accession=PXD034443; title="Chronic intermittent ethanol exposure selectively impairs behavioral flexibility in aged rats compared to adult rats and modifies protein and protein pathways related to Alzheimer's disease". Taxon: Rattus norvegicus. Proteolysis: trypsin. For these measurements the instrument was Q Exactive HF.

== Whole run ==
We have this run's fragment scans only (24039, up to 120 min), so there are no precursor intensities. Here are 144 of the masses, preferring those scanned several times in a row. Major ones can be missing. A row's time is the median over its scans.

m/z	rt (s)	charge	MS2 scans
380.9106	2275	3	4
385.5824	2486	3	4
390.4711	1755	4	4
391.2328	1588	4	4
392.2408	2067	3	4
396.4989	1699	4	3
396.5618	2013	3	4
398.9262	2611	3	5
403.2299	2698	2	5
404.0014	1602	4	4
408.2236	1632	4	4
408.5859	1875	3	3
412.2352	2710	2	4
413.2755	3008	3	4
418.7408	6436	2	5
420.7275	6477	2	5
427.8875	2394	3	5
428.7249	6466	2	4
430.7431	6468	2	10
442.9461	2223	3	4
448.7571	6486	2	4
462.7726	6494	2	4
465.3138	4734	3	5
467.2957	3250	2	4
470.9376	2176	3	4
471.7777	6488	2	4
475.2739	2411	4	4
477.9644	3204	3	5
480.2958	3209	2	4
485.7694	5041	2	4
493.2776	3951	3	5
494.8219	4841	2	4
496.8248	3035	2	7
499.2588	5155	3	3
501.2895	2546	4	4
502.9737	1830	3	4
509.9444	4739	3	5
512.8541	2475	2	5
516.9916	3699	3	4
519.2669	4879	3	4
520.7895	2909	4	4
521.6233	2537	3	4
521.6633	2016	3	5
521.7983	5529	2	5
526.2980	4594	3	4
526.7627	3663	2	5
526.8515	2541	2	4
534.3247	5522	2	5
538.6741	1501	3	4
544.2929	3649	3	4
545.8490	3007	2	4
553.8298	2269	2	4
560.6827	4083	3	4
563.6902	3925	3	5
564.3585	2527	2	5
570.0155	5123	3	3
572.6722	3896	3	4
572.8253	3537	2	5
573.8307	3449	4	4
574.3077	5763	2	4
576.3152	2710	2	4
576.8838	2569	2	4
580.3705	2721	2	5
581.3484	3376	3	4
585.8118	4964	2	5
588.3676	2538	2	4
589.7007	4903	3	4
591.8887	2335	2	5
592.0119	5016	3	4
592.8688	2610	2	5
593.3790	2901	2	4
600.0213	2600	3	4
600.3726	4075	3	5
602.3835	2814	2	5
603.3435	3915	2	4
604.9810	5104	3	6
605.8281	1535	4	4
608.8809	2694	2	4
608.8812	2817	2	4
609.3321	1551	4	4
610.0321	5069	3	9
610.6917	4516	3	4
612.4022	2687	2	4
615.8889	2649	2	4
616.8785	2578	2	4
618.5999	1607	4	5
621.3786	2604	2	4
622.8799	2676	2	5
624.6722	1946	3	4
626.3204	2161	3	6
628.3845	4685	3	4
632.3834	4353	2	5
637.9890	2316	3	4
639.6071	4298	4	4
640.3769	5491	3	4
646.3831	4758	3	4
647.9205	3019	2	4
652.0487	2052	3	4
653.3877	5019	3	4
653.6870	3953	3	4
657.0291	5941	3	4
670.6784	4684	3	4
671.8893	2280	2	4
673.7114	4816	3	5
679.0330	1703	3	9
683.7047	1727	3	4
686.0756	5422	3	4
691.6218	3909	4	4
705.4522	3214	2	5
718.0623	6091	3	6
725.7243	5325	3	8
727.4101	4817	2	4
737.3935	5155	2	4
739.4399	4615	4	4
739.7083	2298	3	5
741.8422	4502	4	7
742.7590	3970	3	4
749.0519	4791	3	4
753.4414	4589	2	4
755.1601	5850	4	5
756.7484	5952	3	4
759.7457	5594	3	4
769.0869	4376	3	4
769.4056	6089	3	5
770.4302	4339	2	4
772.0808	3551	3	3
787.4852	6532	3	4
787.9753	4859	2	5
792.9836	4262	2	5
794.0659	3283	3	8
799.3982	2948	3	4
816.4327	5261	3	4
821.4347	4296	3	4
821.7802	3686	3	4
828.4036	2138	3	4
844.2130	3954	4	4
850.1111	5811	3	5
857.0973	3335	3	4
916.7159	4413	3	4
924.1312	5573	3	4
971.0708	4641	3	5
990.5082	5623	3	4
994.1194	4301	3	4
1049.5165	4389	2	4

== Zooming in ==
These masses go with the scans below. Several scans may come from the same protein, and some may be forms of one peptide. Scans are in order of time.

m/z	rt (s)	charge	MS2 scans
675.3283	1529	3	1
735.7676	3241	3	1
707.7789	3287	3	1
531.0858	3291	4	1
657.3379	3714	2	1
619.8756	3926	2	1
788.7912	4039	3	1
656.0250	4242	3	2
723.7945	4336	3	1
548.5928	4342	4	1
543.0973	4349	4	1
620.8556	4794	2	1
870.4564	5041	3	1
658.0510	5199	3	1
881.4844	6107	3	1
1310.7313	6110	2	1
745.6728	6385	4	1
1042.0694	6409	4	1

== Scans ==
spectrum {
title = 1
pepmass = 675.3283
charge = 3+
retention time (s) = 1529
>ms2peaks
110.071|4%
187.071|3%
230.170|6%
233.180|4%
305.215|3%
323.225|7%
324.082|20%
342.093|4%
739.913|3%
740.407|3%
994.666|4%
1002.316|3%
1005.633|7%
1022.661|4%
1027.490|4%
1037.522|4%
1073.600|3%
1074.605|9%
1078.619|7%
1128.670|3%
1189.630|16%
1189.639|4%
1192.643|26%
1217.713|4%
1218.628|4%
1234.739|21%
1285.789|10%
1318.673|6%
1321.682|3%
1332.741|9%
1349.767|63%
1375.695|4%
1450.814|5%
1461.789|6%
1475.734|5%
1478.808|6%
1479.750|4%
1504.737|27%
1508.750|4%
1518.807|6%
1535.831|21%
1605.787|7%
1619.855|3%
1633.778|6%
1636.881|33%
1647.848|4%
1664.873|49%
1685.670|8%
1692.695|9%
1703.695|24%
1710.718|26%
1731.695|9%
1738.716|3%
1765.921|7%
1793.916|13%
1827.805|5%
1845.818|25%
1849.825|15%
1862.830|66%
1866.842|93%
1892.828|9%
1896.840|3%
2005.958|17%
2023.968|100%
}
Sequences that fit:
- [TMTpro]-K[TMTpro]REPDDEGEED[Dehydrated]D (35%)
- [TMTpro]-K[TMTpro]REPDDEGEEDD[Dehydrated] (35%)
- [TMTpro]-K[TMTpro]REPDDEGEE[Dehydrated]DD (20%)
Positional isomers that this scan does not fully resolve.
Source protein: Acidic leucine-rich nuclear phosphoprotein 32 family member A (Anp32a, P49911) (or a close relative)
Labelled peaks under the best match: whole tag at 305.215, y3-H2O at 342.093, b7²⁺ at 739.913, a3 at 994.666, y9 at 1002.316, b3-NH3 at 1005.633, b3 at 1022.661, b5-NH3 at 1217.713, b5 at 1234.739, b6-NH3 at 1332.741, b6 at 1349.767, a7 at 1450.814, b7-NH3 at 1461.789, b7 at 1478.808, b8-NH3 at 1518.807, b8 at 1535.831, a9 at 1636.881, b9-NH3 at 1647.848, b9 at 1664.873, a10 at 1765.921, b10 at 1793.916, precursor at 2023.968

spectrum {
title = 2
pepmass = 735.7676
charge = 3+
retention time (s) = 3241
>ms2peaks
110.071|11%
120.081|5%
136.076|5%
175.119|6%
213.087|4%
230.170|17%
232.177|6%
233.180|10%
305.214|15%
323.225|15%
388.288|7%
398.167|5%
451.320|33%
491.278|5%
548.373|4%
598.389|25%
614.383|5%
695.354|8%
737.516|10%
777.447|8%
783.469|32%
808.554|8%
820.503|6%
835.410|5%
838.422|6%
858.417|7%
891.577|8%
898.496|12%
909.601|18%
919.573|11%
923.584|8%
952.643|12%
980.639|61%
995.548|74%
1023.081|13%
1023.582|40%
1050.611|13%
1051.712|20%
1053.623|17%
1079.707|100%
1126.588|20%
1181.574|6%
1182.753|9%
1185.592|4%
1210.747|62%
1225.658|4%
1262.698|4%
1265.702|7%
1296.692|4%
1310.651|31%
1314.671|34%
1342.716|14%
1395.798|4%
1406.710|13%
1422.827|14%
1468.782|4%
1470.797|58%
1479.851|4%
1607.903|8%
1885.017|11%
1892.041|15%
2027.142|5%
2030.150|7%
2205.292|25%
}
Sequences that fit:
- [TMTpro]-K[TMTpro]ATAVMPDGQFK[TMTpro] (99%)
Source protein: Peroxiredoxin-1 (Prdx1, Q63716)
Labelled peaks: imm. F at 120.081, internal PD at 213.087, whole tag at 305.214, internal PDGQ at 398.167, y1 at 451.320, y2 at 598.389, b1 at 737.516, y4 at 783.469, b2 at 808.554, y5 at 898.496, b3 at 909.601, a4 at 952.643, b4 at 980.639, y6 at 995.548, a5 at 1051.712, b5 at 1079.707, y7 at 1126.588, a6 at 1182.753, b6 at 1210.747, y8 at 1225.658, y9 at 1296.692, b8 at 1422.827, y11 at 1468.782, b9 at 1479.851, b10 at 1607.903, precursor at 2205.292

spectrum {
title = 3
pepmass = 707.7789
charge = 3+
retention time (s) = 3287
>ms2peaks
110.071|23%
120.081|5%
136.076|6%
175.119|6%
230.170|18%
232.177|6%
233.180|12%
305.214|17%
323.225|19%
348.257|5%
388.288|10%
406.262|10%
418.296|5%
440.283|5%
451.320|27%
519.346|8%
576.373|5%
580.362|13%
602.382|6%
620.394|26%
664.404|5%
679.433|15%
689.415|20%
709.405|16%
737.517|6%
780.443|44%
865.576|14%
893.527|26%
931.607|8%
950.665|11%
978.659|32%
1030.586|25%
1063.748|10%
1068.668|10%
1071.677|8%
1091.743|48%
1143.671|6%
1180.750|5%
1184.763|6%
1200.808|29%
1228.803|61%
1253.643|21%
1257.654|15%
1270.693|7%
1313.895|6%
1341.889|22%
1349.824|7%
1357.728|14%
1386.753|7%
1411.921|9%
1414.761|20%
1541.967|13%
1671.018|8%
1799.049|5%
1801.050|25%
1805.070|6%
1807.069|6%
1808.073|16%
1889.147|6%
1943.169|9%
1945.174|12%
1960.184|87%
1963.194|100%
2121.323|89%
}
Sequences that fit:
- [TMTpro]-K[TMTpro]QLLHLAEEK[TMTpro] (99%)
Source protein: Vigilin (Hdlbp, Q9Z1A6)
Labelled peaks: imm. H at 110.071, whole tag at 305.214, y1 at 451.320, y2 at 580.362, y3 at 709.405, b1 at 737.517, y4 at 780.443, b2 at 865.576, y5 at 893.527, a3 at 950.665, b3 at 978.659, y6 at 1030.586, a4 at 1063.748, b4 at 1091.743, y7 at 1143.671, a5 at 1200.808, b5 at 1228.803, a6 at 1313.895, b6 at 1341.889, b8 at 1541.967, b9 at 1671.018, precursor at 2121.323

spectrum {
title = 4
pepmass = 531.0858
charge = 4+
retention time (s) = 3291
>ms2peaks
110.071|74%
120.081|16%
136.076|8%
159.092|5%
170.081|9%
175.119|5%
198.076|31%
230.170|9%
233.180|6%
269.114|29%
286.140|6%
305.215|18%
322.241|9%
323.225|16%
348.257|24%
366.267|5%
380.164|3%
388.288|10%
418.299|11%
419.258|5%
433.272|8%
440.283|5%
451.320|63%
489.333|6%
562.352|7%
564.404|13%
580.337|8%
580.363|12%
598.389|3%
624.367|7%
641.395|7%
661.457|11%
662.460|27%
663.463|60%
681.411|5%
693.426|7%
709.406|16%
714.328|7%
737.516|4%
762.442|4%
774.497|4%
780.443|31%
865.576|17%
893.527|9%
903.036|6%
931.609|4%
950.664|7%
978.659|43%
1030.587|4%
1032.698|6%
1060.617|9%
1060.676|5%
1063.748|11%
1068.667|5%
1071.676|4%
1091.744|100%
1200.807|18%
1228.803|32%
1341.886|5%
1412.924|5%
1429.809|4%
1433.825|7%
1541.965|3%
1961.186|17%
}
The same neutral mass as scan 3, in a different charge state and at about the same time. Shared peaks include scan 3's b6, b8, y1, y2, y3, y4, y5 and y6.
Sequences that fit:
- [TMTpro]-K[TMTpro]QLLHLAEEK[TMTpro] (99%)
Source protein: Vigilin (Hdlbp, Q9Z1A6)
Labelled peaks: imm. H at 110.071, whole tag at 305.215, y1 at 451.320, y2-H2O at 562.352, y2 at 580.363, y3 at 709.406, b1 at 737.516, y4 at 780.443, b2 at 865.576, y5 at 893.527, a3 at 950.664, b3 at 978.659, y6 at 1030.587, a4 at 1063.748, b4 at 1091.744, a5 at 1200.807, b5 at 1228.803, b6 at 1341.886, b7 at 1412.924, b8 at 1541.965

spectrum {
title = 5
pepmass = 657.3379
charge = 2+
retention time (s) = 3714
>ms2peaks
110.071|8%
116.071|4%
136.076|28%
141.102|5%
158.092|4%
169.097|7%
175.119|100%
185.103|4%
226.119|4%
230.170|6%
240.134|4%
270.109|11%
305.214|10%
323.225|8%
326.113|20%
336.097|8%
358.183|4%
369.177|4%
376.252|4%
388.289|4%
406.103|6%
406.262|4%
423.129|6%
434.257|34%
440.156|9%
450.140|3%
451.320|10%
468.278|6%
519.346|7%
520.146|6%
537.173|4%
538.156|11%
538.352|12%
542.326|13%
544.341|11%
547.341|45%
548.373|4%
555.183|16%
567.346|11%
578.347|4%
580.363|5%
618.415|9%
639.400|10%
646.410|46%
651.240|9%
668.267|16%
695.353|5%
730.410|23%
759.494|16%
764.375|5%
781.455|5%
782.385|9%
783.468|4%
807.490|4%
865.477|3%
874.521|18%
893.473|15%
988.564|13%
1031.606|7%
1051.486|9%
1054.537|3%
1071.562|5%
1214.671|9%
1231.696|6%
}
Sequences that fit:
- [TMTpro]-ELVLDNC[Trioxidation]R (90%)
Source protein: Acidic leucine-rich nuclear phosphoprotein 32 family member A (Anp32a, P49911)
Labelled peaks: y1-NH3 at 158.092, y1 at 175.119, whole tag at 305.214, y2 at 326.113, a1 at 406.262, y3-NH3 at 423.129, b1 at 434.257, y3 at 440.156, a2 at 519.346, y4-H2O at 537.173, y4-NH3 at 538.156, b2 at 547.341, y4 at 555.183, a3 at 618.415, b3 at 646.410, y5-NH3 at 651.240, y5 at 668.267, b4 at 759.494, b5 at 874.521, b6 at 988.564

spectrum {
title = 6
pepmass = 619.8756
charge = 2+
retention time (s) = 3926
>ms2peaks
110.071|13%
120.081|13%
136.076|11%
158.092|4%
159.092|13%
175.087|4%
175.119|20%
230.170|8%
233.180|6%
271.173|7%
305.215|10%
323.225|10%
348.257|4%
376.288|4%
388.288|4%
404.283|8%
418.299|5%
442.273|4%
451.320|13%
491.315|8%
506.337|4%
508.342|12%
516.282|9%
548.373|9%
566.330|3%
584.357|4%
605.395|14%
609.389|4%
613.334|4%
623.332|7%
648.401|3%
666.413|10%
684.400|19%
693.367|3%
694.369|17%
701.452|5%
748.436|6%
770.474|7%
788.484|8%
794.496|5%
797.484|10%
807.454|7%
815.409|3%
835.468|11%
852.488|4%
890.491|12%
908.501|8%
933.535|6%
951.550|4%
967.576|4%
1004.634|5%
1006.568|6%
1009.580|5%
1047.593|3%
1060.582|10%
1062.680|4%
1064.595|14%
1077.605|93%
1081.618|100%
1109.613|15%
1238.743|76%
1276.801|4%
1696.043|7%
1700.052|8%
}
Sequences that fit:
- [TMTpro]-VSPISYLR (90%)
Source protein: Nuclear pore membrane glycoprotein 210 (Nup210, P11654)
Labelled peaks: imm. Y at 136.076, y1-NH3 at 158.092, y1 at 175.119, y2-NH3 at 271.173, whole tag at 305.215, a1 at 376.288, b1 at 404.283, b2 at 491.315, b4 at 701.452, y6 at 748.436, b5-H2O at 770.474, b5 at 788.484, y7 at 835.468, b6-H2O at 933.535, b6 at 951.550, precursor at 1238.743

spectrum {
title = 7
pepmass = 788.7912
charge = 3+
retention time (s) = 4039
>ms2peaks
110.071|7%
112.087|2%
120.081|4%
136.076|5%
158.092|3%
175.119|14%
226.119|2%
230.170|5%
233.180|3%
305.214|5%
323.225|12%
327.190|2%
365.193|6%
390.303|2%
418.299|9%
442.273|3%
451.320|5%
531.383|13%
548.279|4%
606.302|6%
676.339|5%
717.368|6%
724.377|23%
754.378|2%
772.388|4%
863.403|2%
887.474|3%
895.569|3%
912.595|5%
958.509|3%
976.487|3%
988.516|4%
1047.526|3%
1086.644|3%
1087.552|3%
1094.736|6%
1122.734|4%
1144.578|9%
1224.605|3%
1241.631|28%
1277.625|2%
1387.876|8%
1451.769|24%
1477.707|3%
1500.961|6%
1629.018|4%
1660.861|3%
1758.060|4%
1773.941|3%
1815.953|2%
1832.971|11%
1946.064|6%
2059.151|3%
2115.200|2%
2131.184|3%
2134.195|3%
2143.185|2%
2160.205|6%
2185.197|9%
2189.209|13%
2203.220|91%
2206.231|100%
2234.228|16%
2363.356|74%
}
Sequences that fit:
- [TMTpro]-LLPQRPLPPALQETC[Carbamidomethyl]AVR as its M+1 isotope (99%)
Source protein: RING finger protein 112 (Rnf112, O70418)
Labelled peaks: imm. R-NH3 at 112.087, y1-NH3 at 158.092, y1 at 175.119, whole tag at 305.214, a1 at 390.303, b1 at 418.299, b2 at 531.383, y5 at 606.302, y7 at 863.403, b5-NH3 at 895.569, b5 at 912.595, y8 at 976.487, y9 at 1047.526, a7 at 1094.736, b7 at 1122.734, y10 at 1144.578, y11-NH3 at 1224.605, y11 at 1241.631, b10 at 1387.876, y13 at 1451.769, b11 at 1500.961, b12 at 1629.018, b13 at 1758.060, y16-NH3 at 1815.953, y16 at 1832.971, y17 at 1946.064, precursor at 2363.356

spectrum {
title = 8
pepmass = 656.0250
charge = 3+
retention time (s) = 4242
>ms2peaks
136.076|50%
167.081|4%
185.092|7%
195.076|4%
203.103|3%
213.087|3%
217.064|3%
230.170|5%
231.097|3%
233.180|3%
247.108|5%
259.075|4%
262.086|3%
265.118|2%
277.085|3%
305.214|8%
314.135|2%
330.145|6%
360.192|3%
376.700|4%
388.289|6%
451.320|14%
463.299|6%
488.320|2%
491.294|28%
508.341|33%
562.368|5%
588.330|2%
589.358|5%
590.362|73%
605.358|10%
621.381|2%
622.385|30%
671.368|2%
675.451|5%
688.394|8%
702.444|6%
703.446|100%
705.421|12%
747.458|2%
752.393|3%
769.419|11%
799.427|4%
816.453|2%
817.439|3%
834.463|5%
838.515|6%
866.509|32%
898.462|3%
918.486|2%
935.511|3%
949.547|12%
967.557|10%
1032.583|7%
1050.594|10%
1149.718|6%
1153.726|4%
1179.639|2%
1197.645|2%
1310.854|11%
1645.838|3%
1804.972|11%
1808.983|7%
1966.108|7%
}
Sequences that fit:
- [TMTpro]-WVIYTTEM[Oxidation]NGK[TMTpro] (99%)
Source protein: NADH dehydrogenase [ubiquinone] 1 alpha subcomplex subunit 12 (Ndufa12, F1LXA0)
Labelled peaks: imm. Y at 136.076, internal TT-H2O at 185.092, internal TT at 203.103, internal TE-H2O at 213.087, internal TE at 231.097, internal YT-H2O at 247.108, internal EM[Oxidation]-H2O at 259.075, internal M[Oxidation]N at 262.086, internal YT at 265.118, internal EM[Oxidation] at 277.085, whole tag at 305.214, y4-NH3²⁺ at 376.700, y1 at 451.320, a1 at 463.299, b1 at 491.294, y2 at 508.341, a2 at 562.368, b2 at 590.362, y3-NH3 at 605.358, y3 at 622.385, a3 at 675.451, b3 at 703.446, y4-CH4SO at 705.421, y4-NH3 at 752.393, y4 at 769.419, y5-CH4SO at 834.463, a4 at 838.515, b4 at 866.509, y5 at 898.462, y6-CH4SO at 935.511, b5-H2O at 949.547, b5 at 967.557, b6-H2O at 1050.594, b7-H2O at 1179.639, b7 at 1197.645

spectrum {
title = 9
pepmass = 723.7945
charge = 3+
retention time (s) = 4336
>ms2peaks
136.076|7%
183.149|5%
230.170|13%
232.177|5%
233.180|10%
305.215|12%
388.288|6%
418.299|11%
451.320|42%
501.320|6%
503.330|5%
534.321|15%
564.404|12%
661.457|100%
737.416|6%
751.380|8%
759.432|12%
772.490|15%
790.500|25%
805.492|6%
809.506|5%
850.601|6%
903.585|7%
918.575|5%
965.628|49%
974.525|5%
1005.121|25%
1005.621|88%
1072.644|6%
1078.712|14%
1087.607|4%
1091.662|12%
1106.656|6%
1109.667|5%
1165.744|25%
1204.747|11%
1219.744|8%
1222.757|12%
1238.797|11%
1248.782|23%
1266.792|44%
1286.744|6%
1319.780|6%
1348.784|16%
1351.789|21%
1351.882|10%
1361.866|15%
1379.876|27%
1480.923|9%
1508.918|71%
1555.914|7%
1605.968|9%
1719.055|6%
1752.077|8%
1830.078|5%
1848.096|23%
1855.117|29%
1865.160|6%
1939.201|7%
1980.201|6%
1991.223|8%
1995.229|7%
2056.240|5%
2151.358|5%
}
Sequences that fit:
- [TMTpro]-IK[TMTpro]DLSTIEPLK[TMTpro] (60%)
- [TMTpro]-LK[TMTpro]DISTLEPLK[TMTpro] (35%)
The sequence fits with Ile and with Leu.
Source protein: Acidic leucine-rich nuclear phosphoprotein 32 family member A (Anp32a, P49911) (or a close relative)
Labelled peaks under the best match: whole tag at 305.215, b1 at 418.299, y1 at 451.320, y2 at 564.404, y3 at 661.457, y4-H2O at 772.490, y4 at 790.500, b2 at 850.601, y5 at 903.585, b3 at 965.628, b4 at 1078.712, y7 at 1091.662, b5 at 1165.744, y8 at 1204.747, a6 at 1238.797, b6-H2O at 1248.782, b6 at 1266.792, y9 at 1319.780, a7 at 1351.882, b7-H2O at 1361.866, b7 at 1379.876, a8 at 1480.923, b8 at 1508.918, b9 at 1605.968, b10 at 1719.055, y10 at 1752.077

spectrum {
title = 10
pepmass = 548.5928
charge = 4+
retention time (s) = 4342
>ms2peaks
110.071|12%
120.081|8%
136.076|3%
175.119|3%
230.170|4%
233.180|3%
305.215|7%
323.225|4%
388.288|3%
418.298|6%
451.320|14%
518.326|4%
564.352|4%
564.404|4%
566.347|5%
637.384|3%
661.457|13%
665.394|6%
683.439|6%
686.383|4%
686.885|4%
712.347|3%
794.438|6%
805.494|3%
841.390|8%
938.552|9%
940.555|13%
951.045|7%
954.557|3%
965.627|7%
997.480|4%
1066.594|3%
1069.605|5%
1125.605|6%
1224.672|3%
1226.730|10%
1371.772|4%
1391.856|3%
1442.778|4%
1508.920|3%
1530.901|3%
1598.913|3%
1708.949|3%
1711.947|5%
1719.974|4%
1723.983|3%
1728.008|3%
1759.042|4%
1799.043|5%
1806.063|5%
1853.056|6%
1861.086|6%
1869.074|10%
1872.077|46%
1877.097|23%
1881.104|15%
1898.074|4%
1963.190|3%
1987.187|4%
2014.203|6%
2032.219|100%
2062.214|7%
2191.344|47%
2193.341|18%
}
Sequences that fit:
- [TMTpro]-IK[TMTpro]DLSTIEPLK[TMTpro] with a sodium ion in place of a proton (+21.982 Da) (unlocalised) (40%)
Source protein: Acidic leucine-rich nuclear phosphoprotein 32 family member A (Anp32a, P49911) (or a close relative), if the peptide is right
Labelled peaks: whole tag at 305.215, b1 at 418.298, y1 at 451.320, y2 at 564.404, y3 at 661.457, b3 at 965.627, y8 at 1226.730, b8 at 1530.901, precursor at 2191.344

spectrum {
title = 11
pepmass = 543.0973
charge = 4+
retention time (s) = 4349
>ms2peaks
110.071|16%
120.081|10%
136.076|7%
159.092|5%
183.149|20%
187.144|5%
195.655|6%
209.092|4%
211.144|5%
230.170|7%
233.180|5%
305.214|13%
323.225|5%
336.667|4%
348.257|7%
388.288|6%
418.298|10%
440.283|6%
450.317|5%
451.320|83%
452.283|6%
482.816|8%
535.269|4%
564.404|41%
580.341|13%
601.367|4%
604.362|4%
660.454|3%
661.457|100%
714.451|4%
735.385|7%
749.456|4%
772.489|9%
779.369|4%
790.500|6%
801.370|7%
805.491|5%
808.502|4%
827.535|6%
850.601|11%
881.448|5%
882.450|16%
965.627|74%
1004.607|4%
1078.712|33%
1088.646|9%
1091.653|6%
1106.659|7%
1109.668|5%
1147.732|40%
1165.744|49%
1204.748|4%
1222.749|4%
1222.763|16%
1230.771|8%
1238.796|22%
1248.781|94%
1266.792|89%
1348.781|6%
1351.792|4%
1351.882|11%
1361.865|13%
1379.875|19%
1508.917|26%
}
Sequences that fit:
- [TMTpro]-IK[TMTpro]DLSTIEPLK[TMTpro] (60%)
- [TMTpro]-LK[TMTpro]DISTLEPLK[TMTpro] (35%)
The sequence fits with Ile and with Leu.
Source protein: Acidic leucine-rich nuclear phosphoprotein 32 family member A (Anp32a, P49911) (or a close relative)
Labelled peaks under the best match: internal PL-CO at 183.149, internal PL at 211.144, whole tag at 305.214, b1 at 418.298, y1 at 451.320, y2 at 564.404, y3 at 661.457, y4-H2O at 772.489, y4 at 790.500, b2 at 850.601, b3 at 965.627, b4 at 1078.712, y7 at 1091.653, b5-H2O at 1147.732, b5 at 1165.744, y8 at 1204.748, a6 at 1238.796, b6-H2O at 1248.781, b6 at 1266.792, a7 at 1351.882, b7-H2O at 1361.865, b7 at 1379.875, b8 at 1508.917
Likely co-fragmented peptide: [TMTpro]-DDHELIDVLVR (3+, m/z 543.30): b2 at 535.269, y5 at 601.367, y6 at 714.451, b4 at 801.370, y7 at 827.535

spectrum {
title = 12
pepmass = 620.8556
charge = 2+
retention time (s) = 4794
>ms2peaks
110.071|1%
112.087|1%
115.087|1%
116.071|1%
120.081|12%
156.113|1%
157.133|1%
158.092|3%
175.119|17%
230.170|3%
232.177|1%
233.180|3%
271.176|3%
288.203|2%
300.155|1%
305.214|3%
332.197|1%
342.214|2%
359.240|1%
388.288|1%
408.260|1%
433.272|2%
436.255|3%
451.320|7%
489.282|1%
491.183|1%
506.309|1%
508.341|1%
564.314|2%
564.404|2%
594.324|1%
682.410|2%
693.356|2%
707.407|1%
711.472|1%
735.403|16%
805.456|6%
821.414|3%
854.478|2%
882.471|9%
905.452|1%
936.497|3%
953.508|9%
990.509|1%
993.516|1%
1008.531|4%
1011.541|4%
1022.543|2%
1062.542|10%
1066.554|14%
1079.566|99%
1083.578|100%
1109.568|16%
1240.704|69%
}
Sequences that fit:
- [TMTpro]-MGELFALR (99%)
Source protein: DUF155 domain-containing protein (Rmnd1, Q1W176)
Labelled peaks: imm. R-NH3 at 112.087, imm. F at 120.081, y1-NH3 at 158.092, y1 at 175.119, y2-NH3 at 271.176, y2 at 288.203, whole tag at 305.214, y3-NH3 at 342.214, y3 at 359.240, a1 at 408.260, b1 at 436.255, y4-NH3 at 489.282, y4 at 506.309, a3 at 594.324, a4 at 707.407, b4 at 735.403, y7 at 805.456, a5 at 854.478, b5 at 882.471, b6 at 953.508, precursor at 1240.704

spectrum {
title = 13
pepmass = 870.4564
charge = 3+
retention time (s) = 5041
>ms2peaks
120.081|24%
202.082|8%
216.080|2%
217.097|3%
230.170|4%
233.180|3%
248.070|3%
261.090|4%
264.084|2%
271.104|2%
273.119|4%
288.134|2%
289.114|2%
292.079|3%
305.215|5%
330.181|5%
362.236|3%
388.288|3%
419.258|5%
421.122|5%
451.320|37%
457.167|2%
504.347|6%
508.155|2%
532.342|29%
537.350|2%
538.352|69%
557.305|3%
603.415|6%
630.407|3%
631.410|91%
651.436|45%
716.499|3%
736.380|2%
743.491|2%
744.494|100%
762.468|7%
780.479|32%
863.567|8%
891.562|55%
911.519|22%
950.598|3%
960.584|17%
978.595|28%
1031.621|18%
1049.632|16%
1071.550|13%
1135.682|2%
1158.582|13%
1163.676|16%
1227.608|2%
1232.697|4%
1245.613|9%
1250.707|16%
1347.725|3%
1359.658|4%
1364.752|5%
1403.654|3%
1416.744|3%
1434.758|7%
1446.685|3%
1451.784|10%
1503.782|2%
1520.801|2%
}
Sequences that fit:
- [TMTpro]-GGLVLFSANSNSSC[Carbamidomethyl]MELSK[TMTpro] (99%)
Source protein: Phosphoribosyl pyrophosphate synthase-associated protein 2 (Prpsap2, O08618)
Labelled peaks: imm. F at 120.081, internal NS at 202.082, internal SC[Carbamidomethyl] at 248.070, internal ME at 261.090, internal C[Carbamidomethyl]M-CO at 264.084, internal SNS-H2O at 271.104, internal SAN at 273.119, internal SNS at 289.114, internal C[Carbamidomethyl]M at 292.079, whole tag at 305.215, b1 at 362.236, b2 at 419.258, internal C[Carbamidomethyl]ME at 421.122, y1 at 451.320, a3 at 504.347, internal SC[Carbamidomethyl]ME at 508.155, b3 at 532.342, y2 at 538.352, a4 at 603.415, b4 at 631.410, y3 at 651.436, a5 at 716.499, b5 at 744.494, y4-H2O at 762.468, y4 at 780.479, a6 at 863.567, b6 at 891.562, y5 at 911.519, a7 at 950.598, b7-H2O at 960.584, b7 at 978.595, b8-H2O at 1031.621, b8 at 1049.632, y6 at 1071.550, a9 at 1135.682, y7 at 1158.582, b9 at 1163.676, y8-H2O at 1227.608, b10-H2O at 1232.697, y8 at 1245.613, b10 at 1250.707, b11-NH3 at 1347.725, y9 at 1359.658, b11 at 1364.752, b12-NH3 at 1434.758, y10 at 1446.685, b12 at 1451.784, b13-H2O at 1520.801

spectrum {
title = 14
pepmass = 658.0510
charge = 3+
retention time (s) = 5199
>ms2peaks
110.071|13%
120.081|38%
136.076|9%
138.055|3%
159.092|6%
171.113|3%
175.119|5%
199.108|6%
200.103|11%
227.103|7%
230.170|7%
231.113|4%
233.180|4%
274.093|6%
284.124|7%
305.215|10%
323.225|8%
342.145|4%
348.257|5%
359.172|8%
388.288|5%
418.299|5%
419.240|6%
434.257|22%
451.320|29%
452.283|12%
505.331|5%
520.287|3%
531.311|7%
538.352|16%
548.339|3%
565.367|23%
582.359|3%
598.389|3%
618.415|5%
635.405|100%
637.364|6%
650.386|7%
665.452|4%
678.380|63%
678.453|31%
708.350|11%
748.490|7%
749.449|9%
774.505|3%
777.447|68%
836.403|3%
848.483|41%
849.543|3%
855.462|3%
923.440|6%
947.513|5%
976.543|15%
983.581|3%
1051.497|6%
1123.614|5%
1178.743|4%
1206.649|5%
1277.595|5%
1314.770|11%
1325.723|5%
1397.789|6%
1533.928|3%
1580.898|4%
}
Sequences that fit:
- [TMTpro]-EPFVAQFTLPSK[TMTpro] (99%)
Source protein: Deoxyribonuclease-1-like 1 (Dnase1l1, Q2QDE7)
Labelled peaks: imm. F at 120.081, internal VA at 171.113, internal AQ at 200.103, whole tag at 305.215, b1 at 434.257, y1 at 451.320, b2 at 531.311, y2 at 538.352, y3 at 635.405, a3 at 650.386, b3 at 678.380, y4 at 748.490, a4 at 749.449, b4 at 777.447, b5 at 848.483, y5 at 849.543, b6 at 976.543, b7 at 1123.614, b8-H2O at 1206.649

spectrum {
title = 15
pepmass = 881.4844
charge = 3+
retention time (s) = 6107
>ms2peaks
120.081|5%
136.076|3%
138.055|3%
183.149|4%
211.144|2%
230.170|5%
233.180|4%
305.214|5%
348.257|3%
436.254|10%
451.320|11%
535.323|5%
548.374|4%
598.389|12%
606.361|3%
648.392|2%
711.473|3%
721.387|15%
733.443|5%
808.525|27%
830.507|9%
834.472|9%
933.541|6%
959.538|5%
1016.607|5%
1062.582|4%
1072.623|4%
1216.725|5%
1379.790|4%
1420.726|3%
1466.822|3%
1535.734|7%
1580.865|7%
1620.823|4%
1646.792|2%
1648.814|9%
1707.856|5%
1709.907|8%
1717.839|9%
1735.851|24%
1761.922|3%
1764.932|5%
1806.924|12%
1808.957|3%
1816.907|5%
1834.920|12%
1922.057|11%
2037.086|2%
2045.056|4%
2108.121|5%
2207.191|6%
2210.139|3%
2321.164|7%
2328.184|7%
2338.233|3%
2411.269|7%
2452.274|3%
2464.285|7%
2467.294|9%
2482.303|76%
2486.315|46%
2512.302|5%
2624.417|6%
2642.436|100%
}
Sequences that fit: no reliable match

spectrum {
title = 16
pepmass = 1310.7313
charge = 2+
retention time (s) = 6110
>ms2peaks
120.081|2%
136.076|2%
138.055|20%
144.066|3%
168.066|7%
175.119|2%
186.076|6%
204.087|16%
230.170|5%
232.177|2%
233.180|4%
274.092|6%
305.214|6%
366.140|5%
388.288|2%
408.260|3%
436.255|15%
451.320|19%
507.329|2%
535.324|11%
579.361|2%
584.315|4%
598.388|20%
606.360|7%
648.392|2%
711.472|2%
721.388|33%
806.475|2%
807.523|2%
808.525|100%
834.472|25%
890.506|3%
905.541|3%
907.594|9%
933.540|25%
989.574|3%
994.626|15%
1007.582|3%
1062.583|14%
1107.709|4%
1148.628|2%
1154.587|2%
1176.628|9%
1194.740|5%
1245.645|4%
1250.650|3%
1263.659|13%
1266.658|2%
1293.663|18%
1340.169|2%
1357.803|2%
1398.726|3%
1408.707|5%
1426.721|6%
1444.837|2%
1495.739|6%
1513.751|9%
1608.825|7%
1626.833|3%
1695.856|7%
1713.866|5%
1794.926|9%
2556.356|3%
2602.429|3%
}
Sequences that fit:
- [TMTpro]-MVADLVENSYSISVPIFK[TMTpro] (99%)
Source protein: Vigilin (Hdlbp, Q9Z1A6)
Labelled peaks: imm. F at 120.081, imm. Y at 136.076, whole tag at 305.214, a1 at 408.260, b1 at 436.255, y1 at 451.320, a2 at 507.329, b2 at 535.324, y2 at 598.388, b3 at 606.360, y3 at 711.472, b4 at 721.388, a5 at 806.475, y4 at 808.525, b5 at 834.472, a6 at 905.541, y5 at 907.594, b6 at 933.540, y6 at 994.626, b7 at 1062.583, y7 at 1107.709, a8 at 1148.628, b8 at 1176.628, y8 at 1194.740, b9-H2O at 1245.645, b9 at 1263.659, y9 at 1357.803, a10 at 1398.726, b10-H2O at 1408.707, b10 at 1426.721, y10 at 1444.837, b11-H2O at 1495.739, b11 at 1513.751, b12-H2O at 1608.825, b12 at 1626.833, b13-H2O at 1695.856, b13 at 1713.866, b14-H2O at 1794.926

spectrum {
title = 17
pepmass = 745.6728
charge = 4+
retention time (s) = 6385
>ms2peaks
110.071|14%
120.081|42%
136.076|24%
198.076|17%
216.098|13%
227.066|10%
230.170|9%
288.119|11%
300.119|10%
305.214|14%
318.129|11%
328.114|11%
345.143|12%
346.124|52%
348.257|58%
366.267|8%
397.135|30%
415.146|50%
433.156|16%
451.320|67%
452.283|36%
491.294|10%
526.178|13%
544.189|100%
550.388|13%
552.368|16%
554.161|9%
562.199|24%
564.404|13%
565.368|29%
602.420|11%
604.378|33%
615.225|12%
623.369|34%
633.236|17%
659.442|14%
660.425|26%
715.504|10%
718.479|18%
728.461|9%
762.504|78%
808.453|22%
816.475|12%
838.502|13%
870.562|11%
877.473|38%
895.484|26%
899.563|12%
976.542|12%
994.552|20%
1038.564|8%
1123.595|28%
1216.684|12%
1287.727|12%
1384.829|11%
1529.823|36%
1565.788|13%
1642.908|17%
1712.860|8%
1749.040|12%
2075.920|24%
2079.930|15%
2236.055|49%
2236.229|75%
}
Sequences that fit:
- [TMTpro]-LLEPIC[Carbamidomethyl]DADPSALANYVVALVK[TMTpro] (60%)
Source protein: RNA binding motif protein 27 (Rbm27, A0ABK0L4J7), if the peptide is right
Labelled peaks: imm. Y at 136.076, whole tag at 305.214, y1 at 451.320, y2 at 550.388, b3 at 660.425, y13-NH3²⁺ at 816.475, b5 at 870.562

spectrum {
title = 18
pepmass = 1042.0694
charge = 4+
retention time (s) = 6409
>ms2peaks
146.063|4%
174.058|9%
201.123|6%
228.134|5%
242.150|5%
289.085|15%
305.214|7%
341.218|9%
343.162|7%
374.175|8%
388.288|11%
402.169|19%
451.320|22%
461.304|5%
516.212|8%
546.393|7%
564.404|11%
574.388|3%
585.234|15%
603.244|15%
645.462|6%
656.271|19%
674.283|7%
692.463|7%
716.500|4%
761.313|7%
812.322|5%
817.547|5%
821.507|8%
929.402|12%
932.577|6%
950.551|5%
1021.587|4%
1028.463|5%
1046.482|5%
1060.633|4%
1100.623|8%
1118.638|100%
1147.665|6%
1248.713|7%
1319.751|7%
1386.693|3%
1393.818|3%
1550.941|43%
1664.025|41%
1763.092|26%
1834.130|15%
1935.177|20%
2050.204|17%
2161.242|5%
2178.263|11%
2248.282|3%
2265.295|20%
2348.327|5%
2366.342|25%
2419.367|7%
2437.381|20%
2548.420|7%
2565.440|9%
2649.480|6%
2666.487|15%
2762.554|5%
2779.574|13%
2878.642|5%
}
Sequences that fit:
- [Acetyl]-MDLNSASSVVLQVLTQATSQDTAVLK[TMTpro]PAEEQLK[TMTpro] (99%)
Source protein: Importin N-terminal domain-containing protein (ENSRNOG00000062438, A0A8I6APG6)
Labelled peaks: a1 at 146.063, b1 at 174.058, internal LN at 228.134, internal LQ at 242.150, b2 at 289.085, whole tag at 305.214, internal VLQ at 341.218, internal DLN at 343.162, a3 at 374.175, b3 at 402.169, y1 at 451.320, b4 at 516.212, y2-H2O at 546.393, y2 at 564.404, b5-H2O at 585.234, b5 at 603.244, internal VLK[TMTpro] at 645.462, b6-H2O at 656.271, b6 at 674.283, y3 at 692.463, internal AVLK[TMTpro] at 716.500, b7 at 761.313, y4 at 821.507, b9-H2O at 929.402, y5 at 950.551, y6 at 1021.587, b10-H2O at 1028.463, b10 at 1046.482, y7-H2O at 1100.623, y7 at 1118.638, b13 at 1386.693, y8 at 1550.941, y9 at 1664.025, y10 at 1763.092, y11 at 1834.130, y12 at 1935.177, y13 at 2050.204, y14-NH3 at 2161.242, y14 at 2178.263, y15-NH3 at 2248.282, y15 at 2265.295, y16-H2O at 2348.327, y16 at 2366.342, y17-H2O at 2419.367, y17 at 2437.381, y18-NH3 at 2548.420, y18 at 2565.440, y19-NH3 at 2649.480, y19 at 2666.487, y20-NH3 at 2762.554, y20 at 2779.574, y21 at 2878.642

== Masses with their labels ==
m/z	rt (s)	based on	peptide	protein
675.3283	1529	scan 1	[TMTpro]-K[TMTpro]REPDDEGEED[Dehydrated]D (site uncertain)	Anp32a (or a close relative)
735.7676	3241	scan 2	[TMTpro]-K[TMTpro]ATAVMPDGQFK[TMTpro]	Prdx1
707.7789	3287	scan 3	[TMTpro]-K[TMTpro]QLLHLAEEK[TMTpro]	Hdlbp
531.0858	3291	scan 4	[TMTpro]-K[TMTpro]QLLHLAEEK[TMTpro]	Hdlbp
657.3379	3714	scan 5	[TMTpro]-ELVLDNC[Trioxidation]R	Anp32a
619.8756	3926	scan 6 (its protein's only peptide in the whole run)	[TMTpro]-VSPISYLR	Nup210 (rests on one peptide)
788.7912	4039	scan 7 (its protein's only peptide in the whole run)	[TMTpro]-LLPQRPLPPALQETC[Carbamidomethyl]AVR as its M+1 isotope	Rnf112 (rests on one peptide)
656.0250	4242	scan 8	[TMTpro]-WVIYTTEM[Oxidation]NGK[TMTpro]	Ndufa12
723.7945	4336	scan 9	[TMTpro]-IK[TMTpro]DLSTIEPLK[TMTpro] (I or L uncertain)	Anp32a (or a close relative)
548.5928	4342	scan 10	[TMTpro]-IK[TMTpro]DLSTIEPLK[TMTpro] with a sodium ion in place of a proton (+21.982 Da) (unlocalised) (only a guess)	Anp32a (or a close relative), if the peptide is right
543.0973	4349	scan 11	[TMTpro]-IK[TMTpro]DLSTIEPLK[TMTpro] (I or L uncertain)	Anp32a (or a close relative)
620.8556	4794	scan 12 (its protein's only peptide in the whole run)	[TMTpro]-MGELFALR	Rmnd1 (rests on one peptide)
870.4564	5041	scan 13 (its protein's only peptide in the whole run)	[TMTpro]-GGLVLFSANSNSSC[Carbamidomethyl]MELSK[TMTpro]	Prpsap2 (rests on one peptide)
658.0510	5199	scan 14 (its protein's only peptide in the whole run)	[TMTpro]-EPFVAQFTLPSK[TMTpro]	Dnase1l1 (rests on one peptide)
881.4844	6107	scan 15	no label	-
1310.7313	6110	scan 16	[TMTpro]-MVADLVENSYSISVPIFK[TMTpro]	Hdlbp
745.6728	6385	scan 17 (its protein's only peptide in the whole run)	[TMTpro]-LLEPIC[Carbamidomethyl]DADPSALANYVVALVK[TMTpro] (uncertain)	Rbm27, if the peptide is right (rests on one peptide)
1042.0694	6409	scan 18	[Acetyl]-MDLNSASSVVLQVLTQATSQDTAVLK[TMTpro]PAEEQLK[TMTpro]	Importin N-terminal domain-containing protein (A0A8I6APG6)

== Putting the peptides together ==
- Scans 1, 5, 9 and 11: 3 peptides of Acidic leucine-rich nuclear phosphoprotein 32 family member A (Anp32a, P49911). These scans cover residues 21-28, 100-110 and 236-247 of its 247 residues. 2 of the peptides could also come from a close relative. Scan 10 may belong here too.
- Scans 3, 4 and 16: 2 peptides of Vigilin (Hdlbp, Q9Z1A6). These scans cover residues 573-590 and 714-723 of its 1268 residues.